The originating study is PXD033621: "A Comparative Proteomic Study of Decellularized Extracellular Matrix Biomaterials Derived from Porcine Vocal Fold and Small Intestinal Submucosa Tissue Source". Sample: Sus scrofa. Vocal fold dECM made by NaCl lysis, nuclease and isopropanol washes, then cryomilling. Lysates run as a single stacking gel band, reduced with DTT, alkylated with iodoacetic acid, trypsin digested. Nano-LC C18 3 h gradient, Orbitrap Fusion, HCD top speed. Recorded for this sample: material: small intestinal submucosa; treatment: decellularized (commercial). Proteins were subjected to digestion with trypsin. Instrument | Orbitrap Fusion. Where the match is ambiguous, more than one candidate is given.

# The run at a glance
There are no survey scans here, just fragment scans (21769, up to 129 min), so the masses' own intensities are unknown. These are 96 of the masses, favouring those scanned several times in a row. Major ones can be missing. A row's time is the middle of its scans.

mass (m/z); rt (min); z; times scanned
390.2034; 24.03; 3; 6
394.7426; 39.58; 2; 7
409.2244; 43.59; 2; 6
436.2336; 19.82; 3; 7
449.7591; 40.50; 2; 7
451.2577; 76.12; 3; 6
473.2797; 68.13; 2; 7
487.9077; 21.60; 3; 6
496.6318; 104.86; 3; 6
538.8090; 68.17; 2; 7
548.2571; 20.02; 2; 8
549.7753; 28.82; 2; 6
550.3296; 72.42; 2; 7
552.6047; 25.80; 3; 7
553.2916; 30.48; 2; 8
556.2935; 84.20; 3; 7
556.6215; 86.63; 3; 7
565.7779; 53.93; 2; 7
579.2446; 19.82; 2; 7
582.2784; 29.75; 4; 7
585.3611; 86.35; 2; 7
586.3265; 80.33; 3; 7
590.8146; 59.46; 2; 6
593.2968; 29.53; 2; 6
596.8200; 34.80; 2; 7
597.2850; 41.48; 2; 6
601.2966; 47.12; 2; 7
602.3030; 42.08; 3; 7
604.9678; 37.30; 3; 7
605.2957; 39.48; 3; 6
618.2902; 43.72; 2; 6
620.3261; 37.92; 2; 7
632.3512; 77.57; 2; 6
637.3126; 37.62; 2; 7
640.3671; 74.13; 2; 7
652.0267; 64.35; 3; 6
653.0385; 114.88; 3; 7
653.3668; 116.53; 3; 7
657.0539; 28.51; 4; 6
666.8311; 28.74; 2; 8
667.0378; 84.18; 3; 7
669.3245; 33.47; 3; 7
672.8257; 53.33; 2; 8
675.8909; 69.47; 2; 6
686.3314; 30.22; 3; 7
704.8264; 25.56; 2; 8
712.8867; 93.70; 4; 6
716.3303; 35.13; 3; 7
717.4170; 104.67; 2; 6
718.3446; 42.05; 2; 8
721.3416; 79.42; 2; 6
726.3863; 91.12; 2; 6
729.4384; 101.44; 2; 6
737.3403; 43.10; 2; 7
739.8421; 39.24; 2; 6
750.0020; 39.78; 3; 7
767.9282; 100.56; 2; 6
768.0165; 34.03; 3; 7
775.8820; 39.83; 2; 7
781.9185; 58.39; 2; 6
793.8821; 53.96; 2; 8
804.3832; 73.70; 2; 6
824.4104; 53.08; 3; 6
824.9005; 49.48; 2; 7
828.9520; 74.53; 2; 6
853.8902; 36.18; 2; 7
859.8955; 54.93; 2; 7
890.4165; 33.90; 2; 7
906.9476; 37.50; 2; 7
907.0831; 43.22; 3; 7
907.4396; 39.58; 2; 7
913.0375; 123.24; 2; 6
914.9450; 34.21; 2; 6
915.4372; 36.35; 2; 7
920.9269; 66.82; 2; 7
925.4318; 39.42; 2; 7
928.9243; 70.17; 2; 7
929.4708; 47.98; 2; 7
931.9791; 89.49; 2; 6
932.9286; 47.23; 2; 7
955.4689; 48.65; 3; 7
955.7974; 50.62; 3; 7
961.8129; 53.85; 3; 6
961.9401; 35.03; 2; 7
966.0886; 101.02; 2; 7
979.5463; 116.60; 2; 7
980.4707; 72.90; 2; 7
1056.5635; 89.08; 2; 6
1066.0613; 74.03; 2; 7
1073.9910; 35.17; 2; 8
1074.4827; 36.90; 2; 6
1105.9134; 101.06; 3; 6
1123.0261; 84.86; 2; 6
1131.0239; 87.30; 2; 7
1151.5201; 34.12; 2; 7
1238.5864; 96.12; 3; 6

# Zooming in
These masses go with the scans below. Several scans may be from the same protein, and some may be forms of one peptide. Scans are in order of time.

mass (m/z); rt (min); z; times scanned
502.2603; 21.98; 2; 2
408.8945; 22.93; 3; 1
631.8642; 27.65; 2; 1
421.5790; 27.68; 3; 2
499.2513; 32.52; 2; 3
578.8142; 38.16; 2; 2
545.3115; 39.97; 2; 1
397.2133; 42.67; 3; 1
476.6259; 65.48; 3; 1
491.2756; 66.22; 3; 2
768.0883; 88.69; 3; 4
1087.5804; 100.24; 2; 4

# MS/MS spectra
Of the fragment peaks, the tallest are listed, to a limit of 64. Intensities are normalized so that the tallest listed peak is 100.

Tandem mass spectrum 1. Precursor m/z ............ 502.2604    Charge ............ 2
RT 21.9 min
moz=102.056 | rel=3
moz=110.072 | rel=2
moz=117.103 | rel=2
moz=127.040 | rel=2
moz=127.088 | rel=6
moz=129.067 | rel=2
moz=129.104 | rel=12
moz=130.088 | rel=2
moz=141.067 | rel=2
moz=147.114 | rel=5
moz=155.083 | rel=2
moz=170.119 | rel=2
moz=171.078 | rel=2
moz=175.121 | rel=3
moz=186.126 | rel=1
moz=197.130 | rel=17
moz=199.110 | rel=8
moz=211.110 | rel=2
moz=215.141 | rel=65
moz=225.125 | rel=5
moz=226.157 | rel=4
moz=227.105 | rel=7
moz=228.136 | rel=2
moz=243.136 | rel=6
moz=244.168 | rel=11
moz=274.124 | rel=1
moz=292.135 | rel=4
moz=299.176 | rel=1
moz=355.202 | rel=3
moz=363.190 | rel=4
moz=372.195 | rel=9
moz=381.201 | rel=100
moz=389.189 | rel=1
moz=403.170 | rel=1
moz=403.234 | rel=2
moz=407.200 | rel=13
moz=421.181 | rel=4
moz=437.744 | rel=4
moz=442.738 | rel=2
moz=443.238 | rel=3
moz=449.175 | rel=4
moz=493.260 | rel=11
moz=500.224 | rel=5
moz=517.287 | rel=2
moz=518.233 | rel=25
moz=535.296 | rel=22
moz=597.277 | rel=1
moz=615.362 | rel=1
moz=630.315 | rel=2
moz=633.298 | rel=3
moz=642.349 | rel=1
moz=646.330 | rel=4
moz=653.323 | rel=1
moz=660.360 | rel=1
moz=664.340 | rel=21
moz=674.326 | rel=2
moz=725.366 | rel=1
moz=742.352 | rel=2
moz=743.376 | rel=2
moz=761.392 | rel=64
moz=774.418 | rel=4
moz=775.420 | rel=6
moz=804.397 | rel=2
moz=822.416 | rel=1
Labelled peaks: y1 +K at 147.114, y2 +P at 244.168, y3 +M(+31.99) at 407.200, y4 +K at 535.296, y5 +E at 664.340, y6 +P at 761.392, y6++ at 381.201, y7++ +L at 437.744, b2 +EL at 243.136, y1-H2O at 129.104, y1-NH3 at 130.088, y2-H2O at 226.157, y3-H2O at 389.189, y4-H2O at 517.287, y5-H2O at 646.330, y6-H2O at 743.376, y6-H2O++ at 372.195, b2-H2O at 225.125, b6-H2O at 742.352, a1 at 102.056, a2 at 215.141, p-H2O++ at 493.260, int. PE-CO at 199.110, int. PE at 227.105, int. KM(+31.99) at 292.135, int. PEK at 355.202, int. EKM(+31.99)-H2O at 403.170, int. EKM(+31.99) at 421.181, int. PEKM(+31.99) at 518.233
Ranking:
  ELPEKM(+31.99)PK (90%)

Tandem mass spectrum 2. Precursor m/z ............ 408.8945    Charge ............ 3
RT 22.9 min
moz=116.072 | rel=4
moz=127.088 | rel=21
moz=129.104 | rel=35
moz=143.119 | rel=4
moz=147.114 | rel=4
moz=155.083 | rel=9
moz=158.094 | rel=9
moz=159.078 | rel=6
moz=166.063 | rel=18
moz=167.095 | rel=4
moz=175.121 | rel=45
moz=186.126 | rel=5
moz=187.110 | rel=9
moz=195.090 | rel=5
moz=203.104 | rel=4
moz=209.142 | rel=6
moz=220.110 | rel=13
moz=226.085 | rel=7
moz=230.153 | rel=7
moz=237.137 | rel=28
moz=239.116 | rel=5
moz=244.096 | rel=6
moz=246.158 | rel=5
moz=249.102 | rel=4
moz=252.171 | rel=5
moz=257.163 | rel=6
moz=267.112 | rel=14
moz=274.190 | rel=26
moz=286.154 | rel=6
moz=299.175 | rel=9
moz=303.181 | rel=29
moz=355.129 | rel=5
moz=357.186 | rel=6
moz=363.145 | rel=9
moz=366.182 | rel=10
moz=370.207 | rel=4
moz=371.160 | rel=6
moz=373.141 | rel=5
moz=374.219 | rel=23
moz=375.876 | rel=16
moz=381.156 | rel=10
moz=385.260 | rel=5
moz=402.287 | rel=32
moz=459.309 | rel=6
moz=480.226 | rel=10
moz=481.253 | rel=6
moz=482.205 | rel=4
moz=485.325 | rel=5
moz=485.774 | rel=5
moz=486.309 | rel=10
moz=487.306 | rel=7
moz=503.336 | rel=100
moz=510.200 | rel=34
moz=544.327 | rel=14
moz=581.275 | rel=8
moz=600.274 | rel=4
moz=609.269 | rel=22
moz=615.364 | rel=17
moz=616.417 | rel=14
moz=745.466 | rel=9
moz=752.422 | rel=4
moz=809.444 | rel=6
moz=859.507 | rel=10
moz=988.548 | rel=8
Labelled peaks: y1 +R at 175.121, y2 +V at 274.190, y3 +K at 402.287, y4 +T at 503.336, y4++ at 252.171, y5 +I at 616.417, y6 +E at 745.466, y7 +N at 859.507, y8 +E at 988.548, y9+++ +H at 375.876, b2 +VH at 237.137, b3 +E at 366.182, b4 +N at 480.226, b5 +E at 609.269, y1-NH3 at 158.094, y2-NH3 at 257.163, y3-NH3 at 385.260, y4-H2O at 485.325, y4-NH3 at 486.309, y8-H2O++ at 485.774, a2 at 209.142, a5 at 581.275, int. EN-H2O at 226.085, int. TK at 230.153, int. HE-CO at 239.116, int. EN at 244.096, int. HE-H2O at 249.102, int. HE at 267.112, int. ENE-H2O at 355.129, int. HEN-H2O at 363.145, int. ENE at 373.141, int. HEN at 381.156, int. HENE at 510.200
Ranking:
  VHENEITKVR (99%)

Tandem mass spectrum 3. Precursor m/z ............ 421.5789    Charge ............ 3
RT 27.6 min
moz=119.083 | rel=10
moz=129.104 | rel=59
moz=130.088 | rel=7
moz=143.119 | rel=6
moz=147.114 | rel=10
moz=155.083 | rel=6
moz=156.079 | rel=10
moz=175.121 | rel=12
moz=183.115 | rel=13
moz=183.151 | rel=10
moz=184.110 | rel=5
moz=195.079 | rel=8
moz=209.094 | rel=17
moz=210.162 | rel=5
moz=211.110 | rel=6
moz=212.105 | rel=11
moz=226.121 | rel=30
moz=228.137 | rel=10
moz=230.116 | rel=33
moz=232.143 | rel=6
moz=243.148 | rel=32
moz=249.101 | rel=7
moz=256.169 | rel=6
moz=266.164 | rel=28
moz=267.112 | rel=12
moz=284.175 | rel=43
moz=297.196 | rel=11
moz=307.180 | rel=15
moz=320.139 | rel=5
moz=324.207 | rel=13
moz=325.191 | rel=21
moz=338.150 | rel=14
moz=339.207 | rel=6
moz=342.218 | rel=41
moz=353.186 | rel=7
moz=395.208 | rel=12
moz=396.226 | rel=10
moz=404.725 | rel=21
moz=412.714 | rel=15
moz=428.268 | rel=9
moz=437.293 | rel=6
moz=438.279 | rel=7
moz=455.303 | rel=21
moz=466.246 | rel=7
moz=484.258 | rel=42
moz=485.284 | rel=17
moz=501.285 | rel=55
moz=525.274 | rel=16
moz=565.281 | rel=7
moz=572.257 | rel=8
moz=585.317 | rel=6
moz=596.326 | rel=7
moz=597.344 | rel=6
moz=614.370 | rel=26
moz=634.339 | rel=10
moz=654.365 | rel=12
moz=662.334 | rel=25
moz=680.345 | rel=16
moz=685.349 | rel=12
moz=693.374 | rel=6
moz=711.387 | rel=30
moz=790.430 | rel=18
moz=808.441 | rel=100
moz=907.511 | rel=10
Labelled peaks: y1 +K at 147.114, y2 +H at 284.175, y4 +AE at 484.258, y5 +L at 597.344, y6 +G at 654.365, y7 +G at 711.387, y8 +P at 808.441, y8++ at 404.725, y9 +V at 907.511, b2 +LN at 228.137, b4 +KV at 455.303, y1-H2O at 129.104, y1-NH3 at 130.088, y2-H2O at 266.164, y3-H2O at 395.208, y4-H2O at 466.246, y7-H2O at 693.374, y8-H2O at 790.430, b2-NH3 at 211.110, b3-NH3 at 339.207, b4-H2O at 437.293, b4-NH3 at 438.279, b7-NH3++ at 325.191, int. PGG at 212.105, int. AEH-H2O at 320.139, int. AEH at 338.150, int. NKV at 342.218, int. PGGLA at 396.226, int. PGGLAE at 525.274
Ranking:
  LNKVPGGLAEHK (99%)

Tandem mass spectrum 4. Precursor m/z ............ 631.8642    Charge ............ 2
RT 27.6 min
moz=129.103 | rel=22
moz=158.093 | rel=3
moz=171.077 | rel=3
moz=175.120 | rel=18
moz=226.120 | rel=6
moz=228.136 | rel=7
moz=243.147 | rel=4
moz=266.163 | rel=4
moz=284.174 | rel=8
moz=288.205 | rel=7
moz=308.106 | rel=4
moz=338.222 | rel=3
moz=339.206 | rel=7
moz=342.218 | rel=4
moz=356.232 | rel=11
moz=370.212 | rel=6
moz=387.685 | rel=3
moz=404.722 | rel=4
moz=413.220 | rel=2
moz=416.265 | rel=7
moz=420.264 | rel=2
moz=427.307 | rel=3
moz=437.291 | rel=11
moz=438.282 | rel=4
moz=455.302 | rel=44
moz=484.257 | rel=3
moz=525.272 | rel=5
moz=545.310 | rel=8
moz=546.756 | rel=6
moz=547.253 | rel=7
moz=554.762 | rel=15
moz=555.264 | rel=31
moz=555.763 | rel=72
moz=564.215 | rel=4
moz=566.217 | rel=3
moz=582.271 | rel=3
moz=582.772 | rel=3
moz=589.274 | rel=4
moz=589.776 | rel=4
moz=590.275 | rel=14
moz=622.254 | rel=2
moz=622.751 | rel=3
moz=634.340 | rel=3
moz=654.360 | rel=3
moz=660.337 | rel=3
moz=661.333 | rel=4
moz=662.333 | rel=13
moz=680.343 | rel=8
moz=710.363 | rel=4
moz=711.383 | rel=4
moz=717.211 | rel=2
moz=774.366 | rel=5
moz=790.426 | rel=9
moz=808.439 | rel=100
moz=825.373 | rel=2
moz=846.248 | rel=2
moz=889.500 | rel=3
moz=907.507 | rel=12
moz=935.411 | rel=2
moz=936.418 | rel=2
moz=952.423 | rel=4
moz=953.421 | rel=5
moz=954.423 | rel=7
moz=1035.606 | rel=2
Same neutral mass as scan 3, in a different charge state and at about the same time. The peaks in common include that scan's b4, y2, y4, y6, y7, y8, y8++ and y9.
Labelled peaks: y2 +HK at 284.174, y3 +E at 413.220, y4 +A at 484.257, y6 +GL at 654.360, y7 +G at 711.383, y8 +P at 808.439, y8++ at 404.722, y9 +V at 907.507, y10 +K at 1035.606, b2 +LN at 228.136, b3 +K at 356.232, b4 +V at 455.302, y1-H2O at 129.103, y2-H2O at 266.163, y8-H2O at 790.426, y9-H2O at 889.500, b3-H2O at 338.222, b3-NH3 at 339.206, b4-H2O at 437.291, a4 at 427.307, int. NK at 243.147, int. NKV at 342.218, int. PGGLAE at 525.272
Ranking:
  LNKVPGGLAEHK (99%)

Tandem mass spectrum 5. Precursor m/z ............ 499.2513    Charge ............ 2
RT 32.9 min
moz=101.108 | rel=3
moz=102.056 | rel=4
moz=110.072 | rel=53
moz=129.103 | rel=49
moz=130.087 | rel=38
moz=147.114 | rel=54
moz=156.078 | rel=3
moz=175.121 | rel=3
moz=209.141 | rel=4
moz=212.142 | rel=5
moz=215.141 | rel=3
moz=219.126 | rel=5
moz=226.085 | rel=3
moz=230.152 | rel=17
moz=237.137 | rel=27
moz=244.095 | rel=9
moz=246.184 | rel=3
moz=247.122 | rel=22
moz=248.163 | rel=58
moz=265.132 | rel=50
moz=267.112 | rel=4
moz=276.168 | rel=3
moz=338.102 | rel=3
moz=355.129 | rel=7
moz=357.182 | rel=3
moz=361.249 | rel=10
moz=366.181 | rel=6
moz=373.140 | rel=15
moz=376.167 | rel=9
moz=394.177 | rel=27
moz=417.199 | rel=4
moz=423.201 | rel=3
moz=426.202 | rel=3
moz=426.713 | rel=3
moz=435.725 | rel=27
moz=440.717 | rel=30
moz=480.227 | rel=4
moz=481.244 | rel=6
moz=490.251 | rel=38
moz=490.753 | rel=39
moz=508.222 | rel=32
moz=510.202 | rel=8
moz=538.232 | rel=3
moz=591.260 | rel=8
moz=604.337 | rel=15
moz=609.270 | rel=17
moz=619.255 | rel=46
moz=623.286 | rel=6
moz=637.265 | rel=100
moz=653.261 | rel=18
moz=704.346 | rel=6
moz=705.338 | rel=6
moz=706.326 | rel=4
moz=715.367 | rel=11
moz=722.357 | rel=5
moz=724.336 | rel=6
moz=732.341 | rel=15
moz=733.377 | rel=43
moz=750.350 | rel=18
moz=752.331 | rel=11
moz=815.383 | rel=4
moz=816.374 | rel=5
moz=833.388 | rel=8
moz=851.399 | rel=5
Labelled peaks: y1 +K at 147.114, y2 +T at 248.163, y3 +I at 361.249, y5 +NE at 604.337, y6 +E at 733.377, y7++ +H at 435.725, b2 +(+27.99)-VH at 265.132, b3 +E at 394.177, b4 +N at 508.222, b5 +E at 637.265, b6 +I at 750.350, b7 +T at 851.399, b7++ at 426.202, y1-H2O at 129.103, y1-NH3 at 130.087, y2-H2O at 230.152, y6-H2O at 715.367, b2-H2O at 247.122, b3-H2O at 376.167, b5-H2O at 619.255, b6-H2O at 732.341, b7-H2O at 833.388, b7-H2O++ at 417.199, a2 at 237.137, a3 at 366.181, a4 at 480.227, a5 at 609.270, a6 at 722.357, p-H2O++ at 490.251, int. IT at 215.141, int. EN-H2O at 226.085, int. EN at 244.095, int. HE at 267.112, int. ENE-H2O at 355.129, int. NEI at 357.182, int. ENE at 373.140, int. HENE at 510.202, imm. K at 101.108, imm. E at 102.056, imm. H at 110.072, p-H2O++ iso1 at 490.753
Ranking:
  (+27.99)-VHENEITK (85%)

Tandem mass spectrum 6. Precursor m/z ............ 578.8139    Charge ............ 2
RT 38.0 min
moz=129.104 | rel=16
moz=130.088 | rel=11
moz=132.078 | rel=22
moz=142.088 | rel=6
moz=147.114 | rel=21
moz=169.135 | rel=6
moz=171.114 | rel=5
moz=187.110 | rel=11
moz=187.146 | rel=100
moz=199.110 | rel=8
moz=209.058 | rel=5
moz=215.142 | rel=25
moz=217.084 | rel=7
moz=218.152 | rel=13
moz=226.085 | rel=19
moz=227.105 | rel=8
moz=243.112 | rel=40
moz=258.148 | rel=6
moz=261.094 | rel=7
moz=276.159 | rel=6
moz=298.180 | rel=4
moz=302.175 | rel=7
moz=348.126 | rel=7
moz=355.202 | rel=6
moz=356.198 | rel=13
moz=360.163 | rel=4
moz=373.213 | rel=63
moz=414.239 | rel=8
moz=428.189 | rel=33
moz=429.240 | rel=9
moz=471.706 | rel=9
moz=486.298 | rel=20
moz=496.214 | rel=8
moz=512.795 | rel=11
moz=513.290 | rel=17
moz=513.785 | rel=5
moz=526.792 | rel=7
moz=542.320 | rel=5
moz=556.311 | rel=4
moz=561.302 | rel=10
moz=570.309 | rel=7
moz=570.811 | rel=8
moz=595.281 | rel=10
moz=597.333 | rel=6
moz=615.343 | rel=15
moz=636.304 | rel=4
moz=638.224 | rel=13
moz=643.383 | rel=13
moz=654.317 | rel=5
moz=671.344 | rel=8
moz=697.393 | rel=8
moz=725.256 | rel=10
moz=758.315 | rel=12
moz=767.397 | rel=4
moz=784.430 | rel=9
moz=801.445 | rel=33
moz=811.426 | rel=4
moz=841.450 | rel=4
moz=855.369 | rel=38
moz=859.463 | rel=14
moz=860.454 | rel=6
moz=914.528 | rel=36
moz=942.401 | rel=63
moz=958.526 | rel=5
Labelled peaks: y1 +K at 147.114, y2 +E at 276.159, y3 +P at 373.213, y4 +L at 486.298, y5 +E at 615.343, y6 +K(+58.01) at 801.445, y7 +L at 914.528, b2 +NQ at 243.112, b3 +L at 356.198, b5 +K(+58.01)E at 671.344, b6 +L at 784.430, y1-H2O at 129.104, y1-NH3 at 130.088, y2-H2O at 258.148, y3-H2O at 355.202, y5-H2O at 597.333, y8-H2O++ at 512.795, y8-NH3++ at 513.290, b2-NH3 at 226.085, b5-NH3 at 654.317, b6-NH3 at 767.397, p-NH3++ at 570.309, int. LK(+58.01)E at 429.240, p-NH3++ iso1 at 570.811
Ranking:
  NQLK(+58.01)ELPEK (75%)

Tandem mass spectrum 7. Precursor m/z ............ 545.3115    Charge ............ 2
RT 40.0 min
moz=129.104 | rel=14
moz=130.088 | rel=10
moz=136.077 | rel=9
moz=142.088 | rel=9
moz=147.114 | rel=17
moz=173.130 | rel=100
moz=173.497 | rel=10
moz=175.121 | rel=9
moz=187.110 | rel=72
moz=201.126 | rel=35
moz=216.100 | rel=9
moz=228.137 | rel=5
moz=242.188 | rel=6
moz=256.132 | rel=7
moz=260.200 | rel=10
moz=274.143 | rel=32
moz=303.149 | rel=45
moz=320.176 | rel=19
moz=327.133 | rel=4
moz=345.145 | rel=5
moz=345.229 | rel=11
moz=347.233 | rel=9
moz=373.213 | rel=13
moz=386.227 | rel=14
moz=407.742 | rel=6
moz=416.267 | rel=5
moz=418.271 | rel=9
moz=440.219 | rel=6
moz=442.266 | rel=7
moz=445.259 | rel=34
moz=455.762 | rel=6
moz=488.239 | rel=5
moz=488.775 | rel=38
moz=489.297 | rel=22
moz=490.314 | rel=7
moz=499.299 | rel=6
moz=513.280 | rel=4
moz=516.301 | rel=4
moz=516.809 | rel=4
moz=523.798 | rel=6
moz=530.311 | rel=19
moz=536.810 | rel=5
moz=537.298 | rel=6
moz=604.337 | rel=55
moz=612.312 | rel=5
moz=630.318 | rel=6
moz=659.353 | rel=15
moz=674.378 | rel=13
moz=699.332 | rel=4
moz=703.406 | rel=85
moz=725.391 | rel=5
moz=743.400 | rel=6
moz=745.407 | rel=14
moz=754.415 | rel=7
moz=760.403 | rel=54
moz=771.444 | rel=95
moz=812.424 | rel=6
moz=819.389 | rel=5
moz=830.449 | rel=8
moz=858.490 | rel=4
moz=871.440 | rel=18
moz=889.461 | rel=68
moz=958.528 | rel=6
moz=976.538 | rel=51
Labelled peaks: y1 +K at 147.114, y2 +L at 260.200, y3 +S at 347.233, y4 +A at 418.271, y6 +DA at 604.337, y7 +V at 703.406, y8++ +K(+58.01) at 445.259, y9 +S at 976.538, y9++ at 488.775, b2 +IS at 201.126, b7 at 743.400, y1-H2O at 129.104, y1-NH3 at 130.088, y2-H2O at 242.188, y9-H2O at 958.528, b7-H2O at 725.391, b8-H2O at 812.424, a2 at 173.130, int. SK(+58.01)-H2O at 256.132, int. SK(+58.01) at 274.143, int. DAAS at 345.145, int. SK(+58.01)V at 373.213, int. SK(+58.01)VD at 488.239
Ranking:
  ISK(+58.01)VDAASLK (75%)

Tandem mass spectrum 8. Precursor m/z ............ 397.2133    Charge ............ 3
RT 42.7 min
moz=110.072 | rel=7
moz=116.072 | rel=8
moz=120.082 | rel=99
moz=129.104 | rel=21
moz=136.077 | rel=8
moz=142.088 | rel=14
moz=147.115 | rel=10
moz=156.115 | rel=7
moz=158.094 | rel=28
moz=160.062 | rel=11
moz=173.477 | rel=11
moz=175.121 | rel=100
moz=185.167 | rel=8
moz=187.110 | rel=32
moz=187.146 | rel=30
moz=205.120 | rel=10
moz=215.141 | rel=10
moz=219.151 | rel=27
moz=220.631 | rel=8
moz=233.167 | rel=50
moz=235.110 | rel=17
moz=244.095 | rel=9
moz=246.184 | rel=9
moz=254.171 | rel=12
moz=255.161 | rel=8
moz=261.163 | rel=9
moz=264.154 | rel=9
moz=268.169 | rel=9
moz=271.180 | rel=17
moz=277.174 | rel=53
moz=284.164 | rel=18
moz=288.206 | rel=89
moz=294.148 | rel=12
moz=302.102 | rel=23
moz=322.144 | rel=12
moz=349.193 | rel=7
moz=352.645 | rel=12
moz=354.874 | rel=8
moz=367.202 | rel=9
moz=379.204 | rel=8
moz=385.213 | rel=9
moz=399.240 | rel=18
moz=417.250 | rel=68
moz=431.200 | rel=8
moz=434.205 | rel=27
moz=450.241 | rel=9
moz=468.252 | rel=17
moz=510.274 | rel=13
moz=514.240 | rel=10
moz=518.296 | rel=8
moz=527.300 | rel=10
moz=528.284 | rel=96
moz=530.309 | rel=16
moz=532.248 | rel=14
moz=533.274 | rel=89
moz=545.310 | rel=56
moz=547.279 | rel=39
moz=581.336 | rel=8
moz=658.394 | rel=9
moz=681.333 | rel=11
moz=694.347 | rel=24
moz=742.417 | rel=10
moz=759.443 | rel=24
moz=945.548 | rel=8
Labelled peaks: y1 +R at 175.121, y2 +L at 288.206, y3 +E at 417.250, y4 +Q at 545.310, y5 +L at 658.394, y6 +T at 759.443, y7 +K(+58.01) at 945.548, b3 +M(+15.99)PK(+58.01) at 431.200, b4 +T at 532.248, y1-NH3 at 158.094, y2-NH3 at 271.180, y3-H2O at 399.240, y4-H2O at 527.300, y4-NH3 at 528.284, y4-H2O++ at 264.154, y6-NH3 at 742.417, b3-CH4SO at 367.202, b4-CH4SO at 468.252, b4-H2O at 514.240, b5-CH4SO at 581.336, int. PK(+58.01)T at 385.213
Ranking:
  M(+15.99)PK(+58.01)TLQELR (40%)
  MP(+15.99)K(+58.01)TLQELR (30%)
The doubt is over which residue is modified.

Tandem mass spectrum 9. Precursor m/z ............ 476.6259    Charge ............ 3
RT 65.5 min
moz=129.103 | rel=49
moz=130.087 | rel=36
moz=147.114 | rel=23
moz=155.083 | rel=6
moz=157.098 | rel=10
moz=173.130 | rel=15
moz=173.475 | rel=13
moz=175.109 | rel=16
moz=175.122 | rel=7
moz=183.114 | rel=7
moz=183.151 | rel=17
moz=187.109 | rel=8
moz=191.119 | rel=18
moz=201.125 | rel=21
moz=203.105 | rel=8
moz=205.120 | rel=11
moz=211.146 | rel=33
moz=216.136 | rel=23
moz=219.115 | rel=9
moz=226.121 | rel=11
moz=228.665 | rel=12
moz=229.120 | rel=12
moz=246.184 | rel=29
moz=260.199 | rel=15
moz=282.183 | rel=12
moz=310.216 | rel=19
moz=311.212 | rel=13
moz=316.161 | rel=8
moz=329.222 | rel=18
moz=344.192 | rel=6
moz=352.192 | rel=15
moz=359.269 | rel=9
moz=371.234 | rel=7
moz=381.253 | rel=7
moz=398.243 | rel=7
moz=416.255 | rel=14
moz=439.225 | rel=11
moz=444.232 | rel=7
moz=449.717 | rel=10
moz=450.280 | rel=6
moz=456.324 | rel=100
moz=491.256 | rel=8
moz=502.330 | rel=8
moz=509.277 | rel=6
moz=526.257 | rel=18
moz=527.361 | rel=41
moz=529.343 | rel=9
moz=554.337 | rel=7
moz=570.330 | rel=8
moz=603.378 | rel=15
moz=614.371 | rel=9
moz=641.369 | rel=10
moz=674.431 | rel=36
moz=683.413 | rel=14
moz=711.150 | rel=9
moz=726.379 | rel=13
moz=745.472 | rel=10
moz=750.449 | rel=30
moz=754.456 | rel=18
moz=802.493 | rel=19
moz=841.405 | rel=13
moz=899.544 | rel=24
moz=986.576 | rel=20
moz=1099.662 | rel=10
Labelled peaks: y1 +K at 147.114, y2 +V at 246.184, y3 +L at 359.269, y4 +P at 456.324, y4++ at 228.665, y5 +A at 527.361, y6 +F at 674.431, y7 +A at 745.472, y8 +G at 802.493, y9 +P at 899.544, y9++ at 450.280, y10 +S at 986.576, y11 +I at 1099.662, b2 +IS at 201.125, b3 +K at 329.222, b5 +IS at 529.343, b7 +PG at 683.413, b8 +A at 754.456, y1-H2O at 129.103, y1-NH3 at 130.087, b2-H2O at 183.114, b3-H2O at 311.212, a2 at 173.130, int. PG at 155.083, int. PL-CO at 183.151, int. AF-CO at 191.119, int. PL at 211.146, int. SK at 216.136, int. AF at 219.115, int. PGA at 226.121, int. APL at 282.183, int. PLV at 310.216, int. APLV at 381.253, int. SKIS at 416.255, int. PGAFA at 444.232
Ranking:
  ISKISPGAFAPLVK (99%)

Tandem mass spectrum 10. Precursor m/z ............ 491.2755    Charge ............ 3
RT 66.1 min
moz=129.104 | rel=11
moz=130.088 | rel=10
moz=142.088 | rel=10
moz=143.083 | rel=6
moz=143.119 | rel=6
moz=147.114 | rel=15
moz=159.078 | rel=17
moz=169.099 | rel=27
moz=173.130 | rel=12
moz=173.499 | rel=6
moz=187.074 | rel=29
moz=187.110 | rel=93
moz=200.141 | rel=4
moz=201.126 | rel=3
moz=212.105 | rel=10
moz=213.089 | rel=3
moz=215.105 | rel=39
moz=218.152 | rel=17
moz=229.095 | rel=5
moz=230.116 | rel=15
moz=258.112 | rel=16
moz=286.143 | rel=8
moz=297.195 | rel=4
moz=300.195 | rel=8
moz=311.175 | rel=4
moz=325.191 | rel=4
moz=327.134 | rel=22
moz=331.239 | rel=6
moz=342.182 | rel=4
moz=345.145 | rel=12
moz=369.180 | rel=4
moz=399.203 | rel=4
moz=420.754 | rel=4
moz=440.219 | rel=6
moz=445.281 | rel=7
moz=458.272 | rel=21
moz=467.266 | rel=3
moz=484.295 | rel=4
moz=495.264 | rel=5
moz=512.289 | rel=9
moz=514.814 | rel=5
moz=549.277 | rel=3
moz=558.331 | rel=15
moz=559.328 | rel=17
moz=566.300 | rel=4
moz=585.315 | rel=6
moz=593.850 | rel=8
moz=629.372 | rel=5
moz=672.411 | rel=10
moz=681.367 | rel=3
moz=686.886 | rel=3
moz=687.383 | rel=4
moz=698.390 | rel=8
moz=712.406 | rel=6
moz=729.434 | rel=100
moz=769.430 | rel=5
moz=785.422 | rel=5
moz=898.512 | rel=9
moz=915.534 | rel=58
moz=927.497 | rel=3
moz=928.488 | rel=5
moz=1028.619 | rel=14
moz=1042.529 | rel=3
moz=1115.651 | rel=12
Labelled peaks: y1 +K at 147.114, y2 +A at 218.152, y3 +L at 331.239, y4 +N at 445.281, y5 +N at 559.328, y6 +L at 672.411, y7 +G at 729.434, y8 +K(+58.01) at 915.534, y8++ at 458.272, y9 +L at 1028.619, y9++ at 514.814, y10 +S at 1115.651, y10++ at 558.331, y11++ +A at 593.850, y12++ +A at 629.372, y13++ +D at 686.886, b2 +VD at 215.105, b3 +A at 286.143, y1-H2O at 129.104, y1-NH3 at 130.088, y2-H2O at 200.141, y2-NH3 at 201.126, y7-NH3 at 712.406, y8-NH3 at 898.512, a2 at 187.110, int. AA at 143.083, int. AS at 159.078, int. DA at 187.074, int. AAS-H2O at 212.105, int. NN at 229.095, int. AAS at 230.116, int. DAA at 258.112, int. LK(+58.01) at 300.195, int. LNN at 342.182, int. DAAS at 345.145, int. GLNN at 399.203, y13++ iso1 at 687.383
Ranking:
  VDAASLK(+58.01)GLNNLAK (75%)

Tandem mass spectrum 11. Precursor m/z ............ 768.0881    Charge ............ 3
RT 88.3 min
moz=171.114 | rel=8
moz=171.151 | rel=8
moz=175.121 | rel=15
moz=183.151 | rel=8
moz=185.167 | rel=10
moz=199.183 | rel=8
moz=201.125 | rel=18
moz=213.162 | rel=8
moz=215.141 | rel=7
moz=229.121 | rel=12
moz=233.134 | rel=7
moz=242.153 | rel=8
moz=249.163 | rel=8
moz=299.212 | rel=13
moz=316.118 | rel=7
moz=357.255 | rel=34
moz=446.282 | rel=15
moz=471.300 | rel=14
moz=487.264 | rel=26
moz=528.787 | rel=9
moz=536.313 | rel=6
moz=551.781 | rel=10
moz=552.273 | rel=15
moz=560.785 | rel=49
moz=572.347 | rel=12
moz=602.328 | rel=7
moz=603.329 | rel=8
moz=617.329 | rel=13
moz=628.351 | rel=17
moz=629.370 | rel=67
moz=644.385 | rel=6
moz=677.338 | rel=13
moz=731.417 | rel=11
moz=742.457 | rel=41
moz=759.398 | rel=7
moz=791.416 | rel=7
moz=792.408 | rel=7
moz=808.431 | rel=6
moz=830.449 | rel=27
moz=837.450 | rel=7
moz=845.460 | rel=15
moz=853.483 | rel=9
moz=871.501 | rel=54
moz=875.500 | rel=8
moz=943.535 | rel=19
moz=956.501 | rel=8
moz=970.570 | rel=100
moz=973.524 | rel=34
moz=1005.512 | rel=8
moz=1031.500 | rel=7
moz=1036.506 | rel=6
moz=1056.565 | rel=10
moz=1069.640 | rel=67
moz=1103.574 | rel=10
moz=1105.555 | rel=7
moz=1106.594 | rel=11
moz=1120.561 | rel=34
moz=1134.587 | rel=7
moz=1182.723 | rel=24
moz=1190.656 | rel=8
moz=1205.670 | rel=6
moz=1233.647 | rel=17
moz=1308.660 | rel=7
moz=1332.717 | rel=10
Labelled peaks: y3 +PLK at 357.255, y4 +N at 471.300, y5 +T at 572.347, y6 +G at 629.370, y7 +L at 742.457, y8 +E at 871.501, y9 +V at 970.570, y10 +V at 1069.640, y11 +I at 1182.723, b3 +KAV at 299.212, b4 +F at 446.282, b7 +N(+0.98)GL at 731.417, b8 +N at 845.460, b9 +Q at 973.524, b9++ at 487.264, b10 +M(+15.99) at 1120.561, b10++ at 560.785, b11 +I at 1233.647, b11++ at 617.329, b12 +V at 1332.717, y8-H2O at 853.483, b9-NH3 at 956.501, b10-CH4SO at 1056.565, b10-H2O++ at 551.781, b10-NH3++ at 552.273, int. AV at 171.114, int. IV-CO at 185.167, int. VE-CO at 201.125, int. IV at 213.162, int. VE at 229.121
Ranking:
  KAVFN(+0.98)GLNQM(+15.99)IVVELGTNPLK (98%)

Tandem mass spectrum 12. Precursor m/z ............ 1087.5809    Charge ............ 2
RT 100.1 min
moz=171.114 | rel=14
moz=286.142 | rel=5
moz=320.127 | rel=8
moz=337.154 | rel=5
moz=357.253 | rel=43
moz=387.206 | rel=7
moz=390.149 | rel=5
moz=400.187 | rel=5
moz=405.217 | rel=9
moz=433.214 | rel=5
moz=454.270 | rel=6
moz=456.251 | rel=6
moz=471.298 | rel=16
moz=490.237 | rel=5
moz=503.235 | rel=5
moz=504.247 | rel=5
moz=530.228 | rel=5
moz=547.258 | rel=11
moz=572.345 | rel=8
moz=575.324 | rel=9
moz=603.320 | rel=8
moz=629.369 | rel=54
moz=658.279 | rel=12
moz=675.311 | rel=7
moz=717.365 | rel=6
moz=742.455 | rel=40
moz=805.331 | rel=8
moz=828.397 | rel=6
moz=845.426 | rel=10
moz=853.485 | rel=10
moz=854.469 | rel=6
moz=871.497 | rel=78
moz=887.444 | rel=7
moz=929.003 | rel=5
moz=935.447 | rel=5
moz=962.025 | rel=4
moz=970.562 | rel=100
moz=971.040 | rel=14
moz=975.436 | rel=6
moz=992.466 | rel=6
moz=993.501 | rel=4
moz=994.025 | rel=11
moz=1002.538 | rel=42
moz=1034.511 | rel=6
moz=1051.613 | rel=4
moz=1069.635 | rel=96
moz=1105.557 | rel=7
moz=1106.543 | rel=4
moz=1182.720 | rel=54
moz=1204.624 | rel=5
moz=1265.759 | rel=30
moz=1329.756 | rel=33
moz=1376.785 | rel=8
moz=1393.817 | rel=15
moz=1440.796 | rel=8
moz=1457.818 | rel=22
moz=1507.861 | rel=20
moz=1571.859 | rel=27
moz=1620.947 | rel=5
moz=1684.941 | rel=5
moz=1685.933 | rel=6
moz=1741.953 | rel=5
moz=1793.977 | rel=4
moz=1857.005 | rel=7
Relative to scan 11, this peptide measures about 128.10 Da lighter. Recurring here: scan 11's y4, y5, y6, y7, y8, y9, y10 and y11. Moved by the same mass: scan 11's b3 to 171.114 (b2 here), b7 to 603.320 (b6 here), b8 to 717.365 (b7 here), b9 to 845.426 (b8 here), b10 to 992.466 (b9 here).
Labelled peaks: y3 +PLK at 357.253, y4 +N at 471.298, y5 +T at 572.345, y6 +G at 629.369, y7 +L at 742.455, y8 +E at 871.497, y9 +V at 970.562, y10 +V at 1069.635, y11 +I at 1182.720, y12 +M(+15.99) at 1329.756, y13 +Q at 1457.818, y14 +N at 1571.859, y15 +L at 1684.941, y16 +G at 1741.953, y17 +N(+0.98) at 1857.005, y17++ at 929.003, y18++ +F at 1002.538, b2 +AV at 171.114, b4 +FN(+0.98) at 433.214, b5 +G at 490.237, b6 +L at 603.320, b7 +N at 717.365, b8 +Q at 845.426, b9 +M(+15.99) at 992.466, b10 +I at 1105.557, b11 +V at 1204.624, y4-NH3 at 454.270, y8-H2O at 853.485, y8-NH3 at 854.469, y10-H2O at 1051.613, y12-CH4SO at 1265.759, y13-CH4SO at 1393.817, y13-NH3 at 1440.796, y14-CH4SO at 1507.861, y15-CH4SO at 1620.947, y18-NH3++ at 994.025, b8-NH3 at 828.397, b9-NH3 at 975.436, a4 at 405.217, a6 at 575.324, int. N(+0.98)GL at 286.142, int. FN(+0.98)G at 320.127, int. NQM(+15.99) at 390.149, int. N(+0.98)GLN at 400.187, int. LNQM(+15.99) at 503.235, y15 iso1 at 1685.933
Ranking:
  AVFN(+0.98)GLNQM(+15.99)IVVELGTNPLK (99%)

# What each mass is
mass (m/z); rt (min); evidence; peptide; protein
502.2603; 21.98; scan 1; ELPEKM(+31.99)PK; DCN
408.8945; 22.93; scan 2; VHENEITKVR; DCN
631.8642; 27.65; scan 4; LNKVPGGLAEHK; DCN
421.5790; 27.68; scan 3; LNKVPGGLAEHK; DCN
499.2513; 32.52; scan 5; (+27.99)-VHENEITK; DCN
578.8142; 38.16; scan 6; NQLK(+58.01)ELPEK (uncertain); DCN, if the peptide is right
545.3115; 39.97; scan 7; ISK(+58.01)VDAASLK (uncertain); DCN, if the peptide is right
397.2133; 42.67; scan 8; M(+15.99)PK(+58.01)TLQELR (only a guess); DCN, if the peptide is right
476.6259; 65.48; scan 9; ISKISPGAFAPLVK; DCN
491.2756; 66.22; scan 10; VDAASLK(+58.01)GLNNLAK (uncertain); DCN, if the peptide is right
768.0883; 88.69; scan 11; KAVFN(+0.98)GLNQM(+15.99)IVVELGTNPLK; DCN
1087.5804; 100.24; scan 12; AVFN(+0.98)GLNQM(+15.99)IVVELGTNPLK; DCN

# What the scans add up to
- Scans 1, 2, 3, 4, 5, 9, 11 and 12: 7 peptides of Decorin (DCN, Q9XSD9). These scans cover residues 118-131, 144-151, 158-188 and 282-293 of its 360 residues. Scans 6, 7, 8 and 10 may belong here too.